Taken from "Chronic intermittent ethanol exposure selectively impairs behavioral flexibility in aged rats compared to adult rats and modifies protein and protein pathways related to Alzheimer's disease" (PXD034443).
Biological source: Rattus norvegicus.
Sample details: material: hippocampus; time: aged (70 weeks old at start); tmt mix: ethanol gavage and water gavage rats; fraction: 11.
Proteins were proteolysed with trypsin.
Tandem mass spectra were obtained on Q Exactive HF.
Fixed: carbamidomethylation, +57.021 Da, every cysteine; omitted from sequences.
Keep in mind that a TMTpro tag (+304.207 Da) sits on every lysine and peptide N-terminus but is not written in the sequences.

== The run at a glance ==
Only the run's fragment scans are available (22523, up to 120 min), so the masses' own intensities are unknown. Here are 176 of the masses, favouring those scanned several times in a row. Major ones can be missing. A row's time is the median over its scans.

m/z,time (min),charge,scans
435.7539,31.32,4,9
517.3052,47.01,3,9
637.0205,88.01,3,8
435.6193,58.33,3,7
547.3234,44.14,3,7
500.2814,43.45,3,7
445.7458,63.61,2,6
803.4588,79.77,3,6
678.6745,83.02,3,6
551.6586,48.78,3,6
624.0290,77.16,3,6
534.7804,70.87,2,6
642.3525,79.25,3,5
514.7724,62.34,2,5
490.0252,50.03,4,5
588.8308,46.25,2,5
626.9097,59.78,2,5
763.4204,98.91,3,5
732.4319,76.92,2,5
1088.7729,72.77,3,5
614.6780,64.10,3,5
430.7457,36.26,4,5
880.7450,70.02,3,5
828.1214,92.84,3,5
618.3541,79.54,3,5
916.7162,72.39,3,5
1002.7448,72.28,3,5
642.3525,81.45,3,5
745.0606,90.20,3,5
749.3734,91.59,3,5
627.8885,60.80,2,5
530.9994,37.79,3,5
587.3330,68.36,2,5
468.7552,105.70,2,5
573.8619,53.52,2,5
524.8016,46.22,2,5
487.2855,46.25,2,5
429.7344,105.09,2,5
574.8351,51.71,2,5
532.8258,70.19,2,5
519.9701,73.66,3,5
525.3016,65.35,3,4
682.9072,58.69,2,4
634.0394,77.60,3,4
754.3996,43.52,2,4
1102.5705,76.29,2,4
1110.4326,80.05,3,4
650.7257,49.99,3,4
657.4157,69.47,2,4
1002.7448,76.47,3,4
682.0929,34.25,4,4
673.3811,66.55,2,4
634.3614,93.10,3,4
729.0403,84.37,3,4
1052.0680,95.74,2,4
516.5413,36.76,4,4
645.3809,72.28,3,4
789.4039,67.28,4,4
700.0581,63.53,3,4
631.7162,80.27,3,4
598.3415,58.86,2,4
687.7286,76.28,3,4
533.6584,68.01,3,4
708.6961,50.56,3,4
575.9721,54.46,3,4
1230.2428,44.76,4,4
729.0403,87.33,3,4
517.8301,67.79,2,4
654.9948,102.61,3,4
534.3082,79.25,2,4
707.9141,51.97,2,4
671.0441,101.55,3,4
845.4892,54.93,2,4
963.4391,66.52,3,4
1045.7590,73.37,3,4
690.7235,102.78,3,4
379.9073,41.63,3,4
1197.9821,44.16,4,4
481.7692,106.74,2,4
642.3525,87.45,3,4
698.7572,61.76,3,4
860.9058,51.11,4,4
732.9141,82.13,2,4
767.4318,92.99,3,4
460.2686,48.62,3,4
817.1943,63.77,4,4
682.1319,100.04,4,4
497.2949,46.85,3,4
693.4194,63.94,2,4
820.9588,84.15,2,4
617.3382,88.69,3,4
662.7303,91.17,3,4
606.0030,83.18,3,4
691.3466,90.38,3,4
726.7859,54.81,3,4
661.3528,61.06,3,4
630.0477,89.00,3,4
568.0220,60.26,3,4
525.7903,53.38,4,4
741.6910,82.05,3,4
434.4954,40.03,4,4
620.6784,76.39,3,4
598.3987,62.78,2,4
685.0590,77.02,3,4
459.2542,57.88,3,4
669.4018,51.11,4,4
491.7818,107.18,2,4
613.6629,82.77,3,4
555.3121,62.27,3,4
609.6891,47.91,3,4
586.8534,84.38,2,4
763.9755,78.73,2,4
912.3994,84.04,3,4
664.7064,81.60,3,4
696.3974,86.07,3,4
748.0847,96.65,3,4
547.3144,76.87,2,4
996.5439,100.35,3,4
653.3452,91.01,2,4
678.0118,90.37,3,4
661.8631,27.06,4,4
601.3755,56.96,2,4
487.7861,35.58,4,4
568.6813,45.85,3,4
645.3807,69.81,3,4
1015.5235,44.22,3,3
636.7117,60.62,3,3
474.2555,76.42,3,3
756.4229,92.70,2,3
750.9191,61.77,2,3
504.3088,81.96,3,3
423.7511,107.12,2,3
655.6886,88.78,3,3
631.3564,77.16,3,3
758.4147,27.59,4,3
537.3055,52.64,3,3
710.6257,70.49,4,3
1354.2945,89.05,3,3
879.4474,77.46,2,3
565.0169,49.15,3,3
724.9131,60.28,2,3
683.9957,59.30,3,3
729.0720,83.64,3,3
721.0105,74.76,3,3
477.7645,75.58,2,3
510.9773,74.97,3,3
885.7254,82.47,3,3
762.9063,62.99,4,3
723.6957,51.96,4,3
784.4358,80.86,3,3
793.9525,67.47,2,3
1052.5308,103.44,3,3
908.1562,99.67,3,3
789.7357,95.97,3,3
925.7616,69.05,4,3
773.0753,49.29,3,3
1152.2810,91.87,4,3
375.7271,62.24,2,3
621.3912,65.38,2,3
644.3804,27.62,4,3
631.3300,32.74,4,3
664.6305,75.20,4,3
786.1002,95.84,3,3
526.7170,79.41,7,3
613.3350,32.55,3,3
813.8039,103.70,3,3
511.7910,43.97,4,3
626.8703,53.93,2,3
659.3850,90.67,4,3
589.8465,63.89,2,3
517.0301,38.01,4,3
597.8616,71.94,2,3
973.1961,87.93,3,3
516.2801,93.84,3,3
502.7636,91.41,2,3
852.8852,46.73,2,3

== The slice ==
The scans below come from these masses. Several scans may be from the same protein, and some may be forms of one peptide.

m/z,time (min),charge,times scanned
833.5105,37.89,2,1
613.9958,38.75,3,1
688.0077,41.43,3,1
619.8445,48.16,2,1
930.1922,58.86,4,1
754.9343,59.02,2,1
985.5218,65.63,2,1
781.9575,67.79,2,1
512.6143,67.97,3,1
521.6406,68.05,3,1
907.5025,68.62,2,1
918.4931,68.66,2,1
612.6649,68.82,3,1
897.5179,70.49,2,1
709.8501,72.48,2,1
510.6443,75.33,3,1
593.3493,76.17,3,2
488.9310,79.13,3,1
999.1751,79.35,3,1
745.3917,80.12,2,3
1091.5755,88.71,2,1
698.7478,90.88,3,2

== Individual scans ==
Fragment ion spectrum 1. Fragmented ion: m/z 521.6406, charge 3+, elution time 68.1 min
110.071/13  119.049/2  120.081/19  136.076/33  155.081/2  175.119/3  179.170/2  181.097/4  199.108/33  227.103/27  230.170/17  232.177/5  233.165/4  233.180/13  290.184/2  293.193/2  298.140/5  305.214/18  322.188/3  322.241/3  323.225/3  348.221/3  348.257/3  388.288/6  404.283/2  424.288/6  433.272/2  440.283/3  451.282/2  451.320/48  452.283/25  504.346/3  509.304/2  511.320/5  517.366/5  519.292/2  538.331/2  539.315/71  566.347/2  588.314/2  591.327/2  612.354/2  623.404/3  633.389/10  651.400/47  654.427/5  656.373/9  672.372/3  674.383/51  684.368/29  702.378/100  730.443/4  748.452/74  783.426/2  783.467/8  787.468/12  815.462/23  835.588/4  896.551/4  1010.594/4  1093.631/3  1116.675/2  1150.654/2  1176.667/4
Best match: FSYIPEAK - 99%
From: Glutamate receptor ionotropic, NMDA 2A (Grin2a, Q00959)
Annotated peaks:
ion	m/z
imm(F)	120.08
imm(Y)	136.08
internal PE-CO	199.11
internal PE	227.10
internal PEA	298.14
intact tag	305.21
a1	424.29
y1	451.32
b1	452.28
y2-H2O	504.35
a2	511.32
b2	539.32
y3-H2O	633.39
y3	651.40
a3	674.38
b3-H2O	684.37
b3	702.38
y4-H2O	730.44
y4	748.45
a4	787.47
b4	815.46

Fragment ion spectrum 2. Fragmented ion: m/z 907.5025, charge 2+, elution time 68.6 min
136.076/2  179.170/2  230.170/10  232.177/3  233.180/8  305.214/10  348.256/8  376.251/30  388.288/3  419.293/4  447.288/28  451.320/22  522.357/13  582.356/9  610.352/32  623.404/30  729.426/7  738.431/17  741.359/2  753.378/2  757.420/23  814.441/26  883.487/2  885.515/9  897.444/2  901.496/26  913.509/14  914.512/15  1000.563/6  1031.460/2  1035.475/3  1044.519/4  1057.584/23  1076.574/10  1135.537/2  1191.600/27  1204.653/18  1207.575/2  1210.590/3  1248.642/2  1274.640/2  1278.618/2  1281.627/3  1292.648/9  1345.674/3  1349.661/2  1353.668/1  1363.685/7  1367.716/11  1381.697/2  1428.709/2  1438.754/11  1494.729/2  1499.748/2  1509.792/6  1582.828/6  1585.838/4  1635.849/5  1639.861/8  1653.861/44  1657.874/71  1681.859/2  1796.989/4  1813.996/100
Best match: AAYFGVYDTAK - 99%
From: ADP/ATP translocase 1 (Slc25a4, Q05962)
Annotated peaks:
ion	m/z
imm(Y)	136.08
intact tag	305.21
a1	348.26
b1	376.25
a2	419.29
b2	447.29
y1	451.32
y2	522.36
a3	582.36
b3	610.35
y3	623.40
a4	729.43
y4	738.43
b4	757.42
b5	814.44
y5-H2O	883.49
a6	885.52
y5	901.50
b6	913.51
b6 13C	914.51
y6	1000.56
y7	1057.58
b7	1076.57
b8	1191.60
y8	1204.65
b9-H2O	1274.64
b9	1292.65
b10-H2O	1345.67
b10	1363.69
y9	1367.72
y10	1438.75
precursor	1814.00

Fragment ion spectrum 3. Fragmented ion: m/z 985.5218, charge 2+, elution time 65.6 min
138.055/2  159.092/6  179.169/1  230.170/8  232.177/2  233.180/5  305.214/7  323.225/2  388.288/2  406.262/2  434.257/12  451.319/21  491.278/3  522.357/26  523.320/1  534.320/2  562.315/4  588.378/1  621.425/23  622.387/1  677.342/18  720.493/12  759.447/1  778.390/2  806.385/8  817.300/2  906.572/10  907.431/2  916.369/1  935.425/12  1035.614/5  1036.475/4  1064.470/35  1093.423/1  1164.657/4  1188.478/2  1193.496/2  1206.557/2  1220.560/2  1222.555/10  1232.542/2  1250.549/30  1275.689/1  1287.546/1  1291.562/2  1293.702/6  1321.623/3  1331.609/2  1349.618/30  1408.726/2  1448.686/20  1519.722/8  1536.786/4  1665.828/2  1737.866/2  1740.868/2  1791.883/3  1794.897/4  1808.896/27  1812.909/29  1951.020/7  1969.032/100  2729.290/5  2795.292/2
Best match: EGADEEEWVVAK - 99%
From: EH-domain containing 4 (Ehd4, Q8R3Z7)
Annotated peaks:
ion	m/z
imm(W)	159.09
intact tag	305.21
a1	406.26
b1	434.26
y1	451.32
b2	491.28
y2	522.36
a3	534.32
b3	562.32
y3	621.43
b4	677.34
y4	720.49
a5	778.39
b5	806.39
y5	906.57
a6	907.43
b6	935.43
y6	1035.61
a7	1036.48
b7	1064.47
y7	1164.66
a8	1222.56
b8-H2O	1232.54
b8	1250.55
y8-H2O	1275.69
y8	1293.70
a9	1321.62
b9-H2O	1331.61
b9	1349.62
y9	1408.73
b10	1448.69
b11	1519.72
y11	1536.79

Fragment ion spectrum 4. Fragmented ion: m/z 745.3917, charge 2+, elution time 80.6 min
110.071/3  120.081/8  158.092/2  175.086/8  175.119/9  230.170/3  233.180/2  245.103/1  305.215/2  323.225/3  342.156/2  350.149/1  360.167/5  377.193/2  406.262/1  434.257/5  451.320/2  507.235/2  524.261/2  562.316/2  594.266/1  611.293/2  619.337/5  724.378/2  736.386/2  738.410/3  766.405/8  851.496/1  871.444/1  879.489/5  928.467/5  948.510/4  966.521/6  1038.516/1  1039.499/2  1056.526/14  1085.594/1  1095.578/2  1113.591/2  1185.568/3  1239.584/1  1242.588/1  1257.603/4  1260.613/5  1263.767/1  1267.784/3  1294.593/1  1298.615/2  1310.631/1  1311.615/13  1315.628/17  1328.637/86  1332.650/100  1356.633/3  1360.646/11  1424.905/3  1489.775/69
Best match: EQGFLSYWR - 99%
From: a variant or close relative of ADP/ATP translocase 1 (Slc25a4, Q05962)
Annotated peaks:
ion	m/z
imm(F)	120.08
y1-NH3	158.09
y1	175.12
intact tag	305.22
a1	406.26
b1	434.26
y3-NH3	507.24
y3	524.26
b2	562.32
y4-NH3	594.27
y4	611.29
b3	619.34
y5	724.38
precursor-H2O 2+	736.39
a4	738.41
b4	766.41
a5	851.50
y6	871.44
b5	879.49
y7	928.47
b6-H2O	948.51
b6	966.52
y8-H2O	1038.52
y8-NH3	1039.50
y8	1056.53
precursor	1489.78

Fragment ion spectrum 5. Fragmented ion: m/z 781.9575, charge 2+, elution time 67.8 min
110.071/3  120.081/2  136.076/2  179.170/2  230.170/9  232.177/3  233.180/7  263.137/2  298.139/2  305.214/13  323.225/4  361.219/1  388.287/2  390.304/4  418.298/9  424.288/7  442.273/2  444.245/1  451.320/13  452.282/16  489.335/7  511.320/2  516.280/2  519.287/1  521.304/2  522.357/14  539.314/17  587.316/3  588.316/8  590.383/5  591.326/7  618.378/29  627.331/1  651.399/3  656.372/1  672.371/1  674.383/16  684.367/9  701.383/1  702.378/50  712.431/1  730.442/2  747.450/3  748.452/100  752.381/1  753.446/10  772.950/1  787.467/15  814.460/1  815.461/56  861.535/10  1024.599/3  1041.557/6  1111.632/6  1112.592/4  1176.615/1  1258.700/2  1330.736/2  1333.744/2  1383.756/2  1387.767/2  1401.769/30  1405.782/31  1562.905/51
Same neutral mass as scan 1, in a different charge state and at about the same time. Recurring here: that scan's b1, b2, b3, b4, y1, y3 and y4.
Best match: FSYIPEAK - 99%
From: Glutamate receptor ionotropic, NMDA 2A (Grin2a, Q00959)
Annotated peaks:
ion	m/z
imm(F)	120.08
imm(Y)	136.08
internal PEA	298.14
intact tag	305.21
a1	424.29
y1	451.32
b1	452.28
a2	511.32
b2-H2O	521.30
y2	522.36
b2	539.31
y3	651.40
a3	674.38
b3-H2O	684.37
b3	702.38
y4-H2O	730.44
y4	748.45
precursor-H2O 2+	772.95
a4	787.47
b4	815.46
y5	861.54
y6	1024.60
b6	1041.56
y7	1111.63
b7	1112.59
precursor	1562.91

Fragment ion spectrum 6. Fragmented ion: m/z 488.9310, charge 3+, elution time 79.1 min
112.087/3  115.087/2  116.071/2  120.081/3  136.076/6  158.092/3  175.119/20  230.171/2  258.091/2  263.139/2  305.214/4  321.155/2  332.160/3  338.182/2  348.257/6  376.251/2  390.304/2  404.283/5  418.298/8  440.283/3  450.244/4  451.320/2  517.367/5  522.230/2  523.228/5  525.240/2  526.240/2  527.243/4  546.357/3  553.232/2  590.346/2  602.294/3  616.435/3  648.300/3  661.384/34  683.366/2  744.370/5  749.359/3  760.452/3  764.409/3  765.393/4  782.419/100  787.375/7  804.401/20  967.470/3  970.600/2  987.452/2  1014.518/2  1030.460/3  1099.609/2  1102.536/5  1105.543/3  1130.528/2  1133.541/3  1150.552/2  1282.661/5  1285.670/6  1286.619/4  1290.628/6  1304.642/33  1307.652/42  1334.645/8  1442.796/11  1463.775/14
Best match: LQDPFSLYR with a sodium ion in place of a proton (+21.982 Da) (unlocalised) - 90%
From: Succinate dehydrogenase [ubiquinone] iron-sulfur subunit, mitochondrial (Sdhb, P21913)
Annotated peaks:
ion	m/z
imm(R-NH3)	112.09
imm(F)	120.08
imm(Y)	136.08
y1-NH3	158.09
y1	175.12
intact tag	305.21
y2-NH3	321.16
internal PFS	332.16
y2	338.18
a1	390.30
b1	418.30
b2	546.36
b3	683.37
y6-H2O	764.41
y6-NH3	765.39
y6	782.42
b6	1014.52
y8-NH3	1030.46

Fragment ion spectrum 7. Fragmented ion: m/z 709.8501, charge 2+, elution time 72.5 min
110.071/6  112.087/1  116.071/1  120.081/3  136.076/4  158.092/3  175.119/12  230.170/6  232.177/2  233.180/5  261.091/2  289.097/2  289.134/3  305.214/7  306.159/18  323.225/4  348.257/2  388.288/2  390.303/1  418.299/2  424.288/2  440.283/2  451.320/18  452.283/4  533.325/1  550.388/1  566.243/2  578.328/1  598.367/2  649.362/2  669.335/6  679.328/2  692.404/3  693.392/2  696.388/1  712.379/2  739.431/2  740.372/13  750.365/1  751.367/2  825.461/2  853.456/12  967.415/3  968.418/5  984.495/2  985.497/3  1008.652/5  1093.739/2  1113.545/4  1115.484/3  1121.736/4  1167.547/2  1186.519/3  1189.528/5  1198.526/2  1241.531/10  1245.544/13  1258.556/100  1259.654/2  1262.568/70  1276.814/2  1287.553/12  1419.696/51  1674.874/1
Best match: FGCALMEMR - 99%
From: Nitric oxide synthase 1 (Nos1, P29476)
Annotated peaks:
ion	m/z
imm(R-NH3)	112.09
imm(F)	120.08
y1-NH3	158.09
y1	175.12
y2-NH3	289.13
intact tag	305.21
y2	306.16
a1	424.29
b1	452.28
y4	566.24
b3	669.34
y5	679.33
a4	712.38
b4	740.37
y6	750.37
a5	825.46
b5	853.46
y8	967.42
b6	984.50
b7	1113.55

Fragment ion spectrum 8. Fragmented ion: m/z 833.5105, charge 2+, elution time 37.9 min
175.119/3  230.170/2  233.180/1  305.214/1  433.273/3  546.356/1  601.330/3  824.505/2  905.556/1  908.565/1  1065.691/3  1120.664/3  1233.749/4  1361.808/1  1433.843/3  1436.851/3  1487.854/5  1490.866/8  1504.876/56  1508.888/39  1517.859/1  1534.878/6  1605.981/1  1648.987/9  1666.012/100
Best match: QLSKPLSER - 90%
From: Phosphofurin acidic cluster sorting protein 1 (Pacs1, O88588)
Annotated peaks:
ion	m/z
y1	175.12
intact tag	305.21
b1	433.27
b2	546.36
y5	601.33
precursor-H2O 2+	824.51
b4	1065.69
y7	1120.66
y8	1233.75
precursor	1666.01

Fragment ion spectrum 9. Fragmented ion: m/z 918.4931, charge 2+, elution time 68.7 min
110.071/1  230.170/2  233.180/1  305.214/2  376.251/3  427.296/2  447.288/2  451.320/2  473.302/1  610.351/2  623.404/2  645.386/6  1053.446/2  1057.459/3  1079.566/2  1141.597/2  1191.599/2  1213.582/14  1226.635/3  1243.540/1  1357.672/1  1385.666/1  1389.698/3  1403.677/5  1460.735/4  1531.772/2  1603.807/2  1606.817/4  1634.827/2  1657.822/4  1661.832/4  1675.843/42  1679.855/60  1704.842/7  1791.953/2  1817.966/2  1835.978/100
Best match: AAYFGVYDTAK + a sodium ion in place of a proton (+21.982 Da) (site open) - 40%
From: ADP/ATP translocase 1 (Slc25a4, Q05962), if the peptide is right
Annotated peaks:
ion	m/z
intact tag	305.21
b1	376.25
b2	447.29
y1	451.32
b3	610.35
y3	623.40
y7	1079.57
b8	1213.58
y8	1226.64
a10	1357.67
b10	1385.67
y9	1389.70
y10	1460.74
precursor	1835.98

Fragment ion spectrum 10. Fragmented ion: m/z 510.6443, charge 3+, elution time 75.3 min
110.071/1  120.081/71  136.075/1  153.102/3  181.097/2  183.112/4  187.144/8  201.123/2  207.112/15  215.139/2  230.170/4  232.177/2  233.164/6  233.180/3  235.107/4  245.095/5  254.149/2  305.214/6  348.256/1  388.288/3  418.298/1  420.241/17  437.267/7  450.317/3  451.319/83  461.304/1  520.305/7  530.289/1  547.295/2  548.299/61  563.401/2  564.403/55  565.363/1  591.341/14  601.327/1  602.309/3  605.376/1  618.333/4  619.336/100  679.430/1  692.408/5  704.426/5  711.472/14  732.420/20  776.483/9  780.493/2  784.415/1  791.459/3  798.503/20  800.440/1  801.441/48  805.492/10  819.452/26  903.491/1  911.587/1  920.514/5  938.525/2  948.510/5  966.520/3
Best match: DQALSFLK - 99%
From: ADP/ATP translocase 1 (Slc25a4, Q05962)
Annotated peaks:
ion	m/z
imm(F)	120.08
internal LS-H2O	183.11
internal LS	201.12
internal SF-CO	207.11
internal SF	235.11
intact tag	305.21
b1	420.24
y1	451.32
a2	520.31
b2-H2O	530.29
b2	548.30
y2	564.40
a3	591.34
b3-H2O	601.33
b3-NH3	602.31
b3	619.34
a4	704.43
y3	711.47
b4	732.42
y4-H2O	780.49
a5	791.46
y4	798.50
b5-H2O	801.44
b5	819.45
y5	911.59
a6	938.53
b6-H2O	948.51
b6	966.52

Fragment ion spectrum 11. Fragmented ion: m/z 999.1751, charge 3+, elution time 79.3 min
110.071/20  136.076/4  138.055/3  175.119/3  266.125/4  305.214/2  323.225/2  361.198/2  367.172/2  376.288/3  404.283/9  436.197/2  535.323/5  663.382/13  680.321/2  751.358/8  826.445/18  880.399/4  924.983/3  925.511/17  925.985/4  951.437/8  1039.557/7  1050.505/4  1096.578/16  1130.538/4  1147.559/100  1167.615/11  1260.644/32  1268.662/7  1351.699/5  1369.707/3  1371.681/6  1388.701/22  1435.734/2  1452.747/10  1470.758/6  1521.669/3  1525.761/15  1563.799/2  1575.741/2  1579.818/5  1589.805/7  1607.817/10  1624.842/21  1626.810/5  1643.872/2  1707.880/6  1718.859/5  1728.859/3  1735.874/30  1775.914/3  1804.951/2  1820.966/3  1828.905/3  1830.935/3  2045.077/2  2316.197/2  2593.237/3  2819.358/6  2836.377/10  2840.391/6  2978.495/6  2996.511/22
Best match: VMQYVNGATTTHQLPVAEAMLTCR - 99%
From: Phosphofurin acidic cluster sorting protein 1 (Pacs1, O88588)
Annotated peaks:
ion	m/z
imm(H)	110.07
imm(Y)	136.08
y1	175.12
internal HQ	266.13
intact tag	305.21
internal THQ	367.17
a1	376.29
b1	404.28
y3	436.20
b2	535.32
b3	663.38
y5	680.32
y6	751.36
b4	826.45
y7	880.40
b14 2+	924.98
b5	925.51
y8	951.44
b6	1039.56
y9	1050.51
b7	1096.58
y10-NH3	1130.54
y10	1147.56
b8	1167.62
y11	1260.64
b9	1268.66
b10-H2O	1351.70
b10	1369.71
y12-NH3	1371.68
y12	1388.70
b11-H2O	1452.75
b11	1470.76
y13	1525.76
a12	1579.82
b12-H2O	1589.81
b12	1607.82
y14	1626.81
a13	1707.88
b13-NH3	1718.86
b13	1735.87
y16	1828.91
b14-H2O	1830.94
b16	2045.08
b19	2316.20

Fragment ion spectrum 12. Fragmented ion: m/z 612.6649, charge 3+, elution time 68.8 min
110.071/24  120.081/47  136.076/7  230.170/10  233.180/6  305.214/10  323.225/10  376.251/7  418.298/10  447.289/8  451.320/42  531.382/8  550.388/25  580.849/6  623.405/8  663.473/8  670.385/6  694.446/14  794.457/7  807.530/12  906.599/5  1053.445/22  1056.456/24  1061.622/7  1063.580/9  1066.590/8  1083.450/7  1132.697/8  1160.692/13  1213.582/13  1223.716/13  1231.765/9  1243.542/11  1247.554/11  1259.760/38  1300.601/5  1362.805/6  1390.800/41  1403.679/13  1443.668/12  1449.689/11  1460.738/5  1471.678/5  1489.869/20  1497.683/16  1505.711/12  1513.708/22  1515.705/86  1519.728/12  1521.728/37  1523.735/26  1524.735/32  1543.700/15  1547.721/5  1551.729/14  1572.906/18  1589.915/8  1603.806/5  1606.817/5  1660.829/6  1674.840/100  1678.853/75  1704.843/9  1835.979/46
Best match: no peptide assigned

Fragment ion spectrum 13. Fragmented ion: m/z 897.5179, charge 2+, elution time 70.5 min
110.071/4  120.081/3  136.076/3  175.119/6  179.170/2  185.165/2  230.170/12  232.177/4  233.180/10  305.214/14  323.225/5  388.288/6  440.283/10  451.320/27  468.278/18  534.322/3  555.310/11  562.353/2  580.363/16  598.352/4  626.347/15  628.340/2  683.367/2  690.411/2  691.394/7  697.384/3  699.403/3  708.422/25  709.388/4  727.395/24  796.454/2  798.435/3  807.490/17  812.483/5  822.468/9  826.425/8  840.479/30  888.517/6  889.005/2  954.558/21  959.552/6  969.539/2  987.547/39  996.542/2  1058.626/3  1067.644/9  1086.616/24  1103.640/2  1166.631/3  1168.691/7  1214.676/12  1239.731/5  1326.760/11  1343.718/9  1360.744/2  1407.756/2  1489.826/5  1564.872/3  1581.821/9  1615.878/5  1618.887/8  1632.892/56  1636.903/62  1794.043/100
Best match: YSATLFVQEK - 99%
From: Rabenosyn, RAB effector (Rbsn, D3ZL11)
Annotated peaks:
ion	m/z
imm(F)	120.08
imm(Y)	136.08
intact tag	305.21
a1	440.28
y1	451.32
b1	468.28
y6 2+	534.32
b2	555.31
y2-H2O	562.35
y2	580.36
a3	598.35
b3	626.35
y3-H2O	690.41
y3-NH3	691.39
a4	699.40
y3	708.42
b4-H2O	709.39
b4	727.40
y4	807.49
a5	812.48
b5-H2O	822.47
b5	840.48
precursor-H2O 2+	888.52
precursor-NH3 2+	889.01
y5	954.56
a6	959.55
b6-H2O	969.54
b6	987.55
a7	1058.63
y6	1067.64
b7	1086.62
y7	1168.69
b8	1214.68
y8	1239.73
y9	1326.76
b9	1343.72

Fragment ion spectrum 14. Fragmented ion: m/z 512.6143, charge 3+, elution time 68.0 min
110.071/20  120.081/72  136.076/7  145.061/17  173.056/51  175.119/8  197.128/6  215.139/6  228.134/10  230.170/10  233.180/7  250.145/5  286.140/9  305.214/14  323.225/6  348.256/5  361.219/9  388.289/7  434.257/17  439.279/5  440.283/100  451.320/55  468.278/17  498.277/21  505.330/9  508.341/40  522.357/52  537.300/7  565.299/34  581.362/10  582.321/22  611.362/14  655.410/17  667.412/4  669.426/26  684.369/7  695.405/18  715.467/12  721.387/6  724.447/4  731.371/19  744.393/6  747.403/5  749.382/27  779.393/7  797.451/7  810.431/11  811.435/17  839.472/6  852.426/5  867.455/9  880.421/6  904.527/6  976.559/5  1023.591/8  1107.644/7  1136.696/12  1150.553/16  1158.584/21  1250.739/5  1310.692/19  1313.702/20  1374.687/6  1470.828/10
Best match: EMPSMFGK selected as M+1 - 99%
From: EH-domain containing 4 (Ehd4, Q8R3Z7)
Annotated peaks:
ion	m/z
imm(F)	120.08
intact tag	305.21
b1	434.26
y1	451.32
y2	508.34
a2	537.30
b2	565.30
y3	655.41
a4	721.39
b4-H2O	731.37
b4	749.38
a5	852.43
b5	880.42

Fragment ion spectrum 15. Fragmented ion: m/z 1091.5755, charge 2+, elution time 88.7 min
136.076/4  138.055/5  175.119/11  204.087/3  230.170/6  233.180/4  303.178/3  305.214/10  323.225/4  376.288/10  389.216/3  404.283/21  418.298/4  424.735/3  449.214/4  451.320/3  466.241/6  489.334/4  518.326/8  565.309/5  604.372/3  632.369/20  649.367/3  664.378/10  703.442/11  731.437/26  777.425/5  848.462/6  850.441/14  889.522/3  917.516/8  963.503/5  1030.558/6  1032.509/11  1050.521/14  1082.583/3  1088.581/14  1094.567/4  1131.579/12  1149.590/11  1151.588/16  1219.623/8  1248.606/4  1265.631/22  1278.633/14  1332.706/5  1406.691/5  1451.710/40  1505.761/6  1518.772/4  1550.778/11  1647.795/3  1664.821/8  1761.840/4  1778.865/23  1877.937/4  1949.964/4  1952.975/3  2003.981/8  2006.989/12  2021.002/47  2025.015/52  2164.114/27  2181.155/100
Best match: VNNVWNGMIGEVVYQR - 99%
From: Glutamate receptor ionotropic, NMDA 2A (Grin2a, Q00959)
Annotated peaks:
ion	m/z
imm(Y)	136.08
y1	175.12
y2	303.18
intact tag	305.21
a1	376.29
b1	404.28
y3-NH3	449.21
y3	466.24
b2	518.33
y4	565.31
a3	604.37
b3	632.37
y5	664.38
a4	703.44
b4	731.44
y7	850.44
a5	889.52
b5	917.52
b7	1088.58
y9	1094.57
y10	1151.59
b8	1219.62
y11-NH3	1248.61
y11	1265.63
b9	1332.71
y12	1451.71
b11	1518.77
y13	1550.78
y14-NH3	1647.80
y14	1664.82
y15-NH3	1761.84
y15	1778.87

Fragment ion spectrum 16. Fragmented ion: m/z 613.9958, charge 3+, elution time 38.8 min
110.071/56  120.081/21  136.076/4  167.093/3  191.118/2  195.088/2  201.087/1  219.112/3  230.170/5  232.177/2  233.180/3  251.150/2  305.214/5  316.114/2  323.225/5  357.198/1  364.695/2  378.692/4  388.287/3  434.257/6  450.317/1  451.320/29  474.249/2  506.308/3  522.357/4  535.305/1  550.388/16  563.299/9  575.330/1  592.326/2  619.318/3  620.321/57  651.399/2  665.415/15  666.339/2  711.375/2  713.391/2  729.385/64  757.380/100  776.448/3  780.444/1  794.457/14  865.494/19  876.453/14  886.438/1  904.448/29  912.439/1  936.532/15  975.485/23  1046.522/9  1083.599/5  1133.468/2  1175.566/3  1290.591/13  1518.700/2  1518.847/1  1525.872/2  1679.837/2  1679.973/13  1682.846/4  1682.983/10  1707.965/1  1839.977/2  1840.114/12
Best match: not identified

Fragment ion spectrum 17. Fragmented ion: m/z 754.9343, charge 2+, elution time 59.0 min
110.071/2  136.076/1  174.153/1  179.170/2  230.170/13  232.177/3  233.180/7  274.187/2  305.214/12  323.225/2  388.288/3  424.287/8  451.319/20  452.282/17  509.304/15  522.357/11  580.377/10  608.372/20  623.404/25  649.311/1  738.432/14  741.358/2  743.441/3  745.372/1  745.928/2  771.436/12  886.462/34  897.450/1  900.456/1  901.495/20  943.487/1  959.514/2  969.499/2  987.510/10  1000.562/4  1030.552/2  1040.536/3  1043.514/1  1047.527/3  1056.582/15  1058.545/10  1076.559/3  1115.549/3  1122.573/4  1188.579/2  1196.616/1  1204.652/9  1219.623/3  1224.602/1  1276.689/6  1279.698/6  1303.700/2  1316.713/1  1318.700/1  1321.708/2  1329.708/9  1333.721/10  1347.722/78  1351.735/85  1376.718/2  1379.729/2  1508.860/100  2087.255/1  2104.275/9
Relative to scan 2, this peptide measures about 305.14 Da lighter. Recurring here: scan 2's y1, y2, y3, y4, y5 and y6. Shifted by that mass: that scan's b4 to 452.28 (b1 here), b5 to 509.30 (b2 here), b6 to 608.37 (b3 here), b7 to 771.44 (b4 here), b8 to 886.46 (b5 here).
Best match: FGVYDTAK - 99%
From: ADP/ATP translocase 1 (Slc25a4, Q05962)
Annotated peaks:
ion	m/z
imm(Y)	136.08
intact tag	305.21
a1	424.29
y1	451.32
b1	452.28
b2	509.30
y2	522.36
a3	580.38
b3	608.37
y3	623.40
y4	738.43
a4	743.44
precursor-H2O 2+	745.93
b4	771.44
b5	886.46
y5	901.50
a6	959.51
b6-H2O	969.50
b6	987.51
y6	1000.56
a7	1030.55
b7-H2O	1040.54
b7	1058.55
precursor	1508.86

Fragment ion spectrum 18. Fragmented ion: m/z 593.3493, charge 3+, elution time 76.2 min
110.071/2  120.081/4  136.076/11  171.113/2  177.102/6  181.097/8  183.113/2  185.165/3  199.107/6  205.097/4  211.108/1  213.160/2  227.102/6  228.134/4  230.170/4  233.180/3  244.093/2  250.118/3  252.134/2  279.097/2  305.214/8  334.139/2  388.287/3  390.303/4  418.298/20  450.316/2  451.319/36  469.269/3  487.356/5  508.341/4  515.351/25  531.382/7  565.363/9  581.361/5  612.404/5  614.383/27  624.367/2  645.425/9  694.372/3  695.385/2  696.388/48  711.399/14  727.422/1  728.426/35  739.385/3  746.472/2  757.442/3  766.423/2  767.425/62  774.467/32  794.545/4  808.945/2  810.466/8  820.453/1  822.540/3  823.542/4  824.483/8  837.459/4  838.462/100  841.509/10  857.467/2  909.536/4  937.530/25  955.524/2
Best match: IYDAAVLNYK - 99%
From: Glutamate receptor ionotropic, NMDA 2A (Grin2a, Q00959)
Annotated peaks:
ion	m/z
imm(Y)	136.08
internal AV	171.11
internal VL-CO	185.17
internal VL	213.16
internal LN	228.13
internal YD	279.10
intact tag	305.21
a1	390.30
b1	418.30
y1	451.32
b2	581.36
y2	614.38
b3	696.39
y3-NH3	711.40
y3	728.43
b4	767.43
a5	810.47
b5-H2O	820.45
y4-NH3	824.48
b5	838.46
y4	841.51
a6	909.54
b6	937.53

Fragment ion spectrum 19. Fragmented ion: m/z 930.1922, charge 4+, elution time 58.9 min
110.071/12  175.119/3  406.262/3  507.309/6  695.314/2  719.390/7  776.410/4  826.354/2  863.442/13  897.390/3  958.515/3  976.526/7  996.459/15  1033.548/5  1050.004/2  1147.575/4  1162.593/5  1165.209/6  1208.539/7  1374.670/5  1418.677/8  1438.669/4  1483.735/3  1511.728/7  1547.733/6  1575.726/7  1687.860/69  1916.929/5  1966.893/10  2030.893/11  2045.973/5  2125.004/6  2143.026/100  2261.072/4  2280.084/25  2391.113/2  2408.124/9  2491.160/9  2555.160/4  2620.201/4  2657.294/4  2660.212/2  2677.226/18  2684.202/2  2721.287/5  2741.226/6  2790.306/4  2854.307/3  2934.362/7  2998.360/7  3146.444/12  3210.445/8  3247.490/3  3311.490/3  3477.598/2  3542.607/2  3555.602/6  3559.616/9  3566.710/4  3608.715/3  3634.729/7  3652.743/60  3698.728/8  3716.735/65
Best match: TTPDGSIGEM(+15.99)EHPENDLRPLPDVAMTGTCTR - 99%
From: Protocadherin 1 (Pcdh1, A0A8I5XVV3)
Annotated peaks:
ion	m/z
imm(H)	110.07
y1	175.12
b1	406.26
b2	507.31
y6	695.31
b4	719.39
b5	776.41
y7	826.35
b6	863.44
y8	897.39
b7-H2O	958.52
b7	976.53
y9	996.46
b8	1033.55
b9	1162.59
y11	1208.54
b11-CH4SO	1374.67
y13	1418.68
b11	1438.67
b12-CH4SO	1511.73
a12	1547.73
b12	1575.73
y15	1687.86
y17	1916.93
b16-CH4SO	1966.89
b16	2030.89
y18	2045.97
y19-H2O	2125.00
y19	2143.03
y20	2280.08
y21-H2O	2391.11

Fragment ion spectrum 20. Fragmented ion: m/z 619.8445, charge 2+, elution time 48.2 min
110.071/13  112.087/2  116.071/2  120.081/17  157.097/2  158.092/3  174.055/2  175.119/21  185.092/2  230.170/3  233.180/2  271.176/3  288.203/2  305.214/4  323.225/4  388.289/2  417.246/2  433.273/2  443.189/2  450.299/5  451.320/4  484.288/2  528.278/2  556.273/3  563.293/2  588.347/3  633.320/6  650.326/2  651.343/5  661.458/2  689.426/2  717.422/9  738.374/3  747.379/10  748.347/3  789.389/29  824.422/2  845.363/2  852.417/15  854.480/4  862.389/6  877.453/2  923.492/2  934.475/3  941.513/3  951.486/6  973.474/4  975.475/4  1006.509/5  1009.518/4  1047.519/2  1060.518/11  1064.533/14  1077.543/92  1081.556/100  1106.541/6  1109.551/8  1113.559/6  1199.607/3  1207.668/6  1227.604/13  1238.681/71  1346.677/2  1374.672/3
Best match: GAW(+31.99)SNVLR - 90%
From: ADP/ATP translocase 1 (Slc25a4, Q05962) (or a close relative)
Annotated peaks:
ion	m/z
imm(R-NH3)	112.09
y1-NH3	158.09
y1	175.12
y2-NH3	271.18
y2	288.20
intact tag	305.21
b2	433.27
y4-NH3	484.29
y5	588.35
b3	651.34
b4	738.37
y6-NH3	789.39
a5	824.42
b5	852.42
y7	877.45
a6	923.49
b6	951.49
precursor	1238.68

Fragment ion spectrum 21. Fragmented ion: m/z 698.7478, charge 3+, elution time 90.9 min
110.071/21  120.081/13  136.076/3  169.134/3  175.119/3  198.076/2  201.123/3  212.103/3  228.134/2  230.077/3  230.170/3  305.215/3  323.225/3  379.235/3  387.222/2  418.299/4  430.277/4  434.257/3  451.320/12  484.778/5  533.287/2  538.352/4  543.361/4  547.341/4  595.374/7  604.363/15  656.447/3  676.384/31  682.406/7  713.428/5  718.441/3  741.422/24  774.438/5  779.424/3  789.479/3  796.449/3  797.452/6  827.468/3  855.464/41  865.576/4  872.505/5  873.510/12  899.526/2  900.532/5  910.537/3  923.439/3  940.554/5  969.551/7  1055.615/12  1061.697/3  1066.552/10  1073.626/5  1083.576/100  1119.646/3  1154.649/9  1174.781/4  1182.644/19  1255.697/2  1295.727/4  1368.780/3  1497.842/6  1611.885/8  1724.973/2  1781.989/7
Best match: EIEPVLSILNSGSK - 99%
From: Nitric oxide synthase 1 (Nos1, P29476)
Annotated peaks:
ion	m/z
intact tag	305.22
b1	434.26
y1	451.32
y2	538.35
b2	547.34
y3	595.37
b3	676.38
y4	682.41
y5-NH3	779.42
y5	796.45
b5	872.51

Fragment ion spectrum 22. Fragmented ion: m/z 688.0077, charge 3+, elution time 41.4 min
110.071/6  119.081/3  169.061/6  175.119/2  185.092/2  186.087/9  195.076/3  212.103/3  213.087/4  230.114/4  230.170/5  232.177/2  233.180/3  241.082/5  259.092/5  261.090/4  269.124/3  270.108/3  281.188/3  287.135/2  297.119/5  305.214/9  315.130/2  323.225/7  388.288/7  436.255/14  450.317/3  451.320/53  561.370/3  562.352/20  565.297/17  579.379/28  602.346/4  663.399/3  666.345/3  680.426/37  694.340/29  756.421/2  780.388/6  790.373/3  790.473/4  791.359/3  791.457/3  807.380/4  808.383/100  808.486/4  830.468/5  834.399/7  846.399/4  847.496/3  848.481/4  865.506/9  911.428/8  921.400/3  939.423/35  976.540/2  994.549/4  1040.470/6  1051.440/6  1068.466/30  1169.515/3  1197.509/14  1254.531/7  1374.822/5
Best match: MEENMEEGQTQK - 99%
From: Neuronal membrane glycoprotein M6-a (Gpm6a, Q812E9)
Annotated peaks:
ion	m/z
internal GQ	186.09
internal QT-H2O	212.10
internal QT	230.11
internal EE-H2O	241.08
internal EE	259.09
internal ME	261.09
internal GQT-H2O	269.12
internal GQT	287.14
internal EGQ-H2O	297.12
intact tag	305.21
internal EGQ	315.13
b1	436.26
y1	451.32
y2-H2O	561.37
y2-NH3	562.35
b2	565.30
y2	579.38
y3-NH3	663.40
a3	666.35
y3	680.43
b3	694.34
a4	780.39
b4-H2O	790.37
y4-H2O	790.47
b4-NH3	791.36
y4-NH3	791.46
b4	808.38
y4	808.49
y5-H2O	847.50
y5-NH3	848.48
y5	865.51
a5	911.43
b5	939.42
y6-H2O	976.54
y6	994.55
a6	1040.47
b6-NH3	1051.44
b6	1068.47
a7	1169.52
b7	1197.51
b8	1254.53

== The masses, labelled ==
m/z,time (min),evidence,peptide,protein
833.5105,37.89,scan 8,QLSKPLSER,Pacs1
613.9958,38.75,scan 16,no label,-
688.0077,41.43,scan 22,MEENMEEGQTQK,Gpm6a
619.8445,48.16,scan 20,GAW(+31.99)SNVLR,Slc25a4 (or a close relative)
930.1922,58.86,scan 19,TTPDGSIGEM(+15.99)EHPENDLRPLPDVAMTGTCTR,Pcdh1
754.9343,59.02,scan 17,FGVYDTAK,Slc25a4
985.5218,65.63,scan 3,EGADEEEWVVAK,Ehd4
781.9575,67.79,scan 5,FSYIPEAK,Grin2a
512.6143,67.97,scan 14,EMPSMFGK selected as M+1,Ehd4
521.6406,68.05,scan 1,FSYIPEAK,Grin2a
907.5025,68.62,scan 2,AAYFGVYDTAK,Slc25a4
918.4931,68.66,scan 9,"AAYFGVYDTAK plus a sodium ion in place of a proton (+21.982 Da), site not determined (only a guess)","Slc25a4, if the peptide is right"
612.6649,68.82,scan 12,no label,-
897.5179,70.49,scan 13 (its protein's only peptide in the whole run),YSATLFVQEK,Rbsn (rests on one peptide)
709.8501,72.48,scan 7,FGCALMEMR,Nos1
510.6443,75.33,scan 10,DQALSFLK,Slc25a4
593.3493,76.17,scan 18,IYDAAVLNYK,Grin2a
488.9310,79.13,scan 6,"LQDPFSLYR plus a sodium ion in place of a proton (+21.982 Da), site not determined",Sdhb
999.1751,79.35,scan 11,VMQYVNGATTTHQLPVAEAMLTCR,Pacs1
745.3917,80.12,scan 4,EQGFLSYWR,a variant or close relative of Slc25a4
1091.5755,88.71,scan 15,VNNVWNGMIGEVVYQR,Grin2a
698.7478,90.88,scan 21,EIEPVLSILNSGSK,Nos1

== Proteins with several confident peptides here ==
- Scans 1, 5, 15 and 18: 3 peptides of Glutamate receptor ionotropic, NMDA 2A (Grin2a, Q00959). These scans cover residues 310-317, 489-504 and 729-738 of its 1464 residues.
- Scans 2, 4, 10, 17 and 20: 5 peptides of ADP/ATP translocase 1 (Slc25a4, Q05962) or of its close relatives. Scan 9 may belong here too.
- Scans 3 and 14: 2 peptides of EH-domain containing 4 (Ehd4, Q8R3Z7). These scans cover residues 328-335 and 443-454 of its 549 residues.
- Scans 7 and 21: 2 peptides of Nitric oxide synthase 1 (Nos1, P29476). These scans cover residues 203-216 and 821-829 of its 1429 residues.
- Scans 8 and 11: 2 peptides of Phosphofurin acidic cluster sorting protein 1 (Pacs1, O88588). These scans cover residues 515-523 and 708-731 of its 961 residues.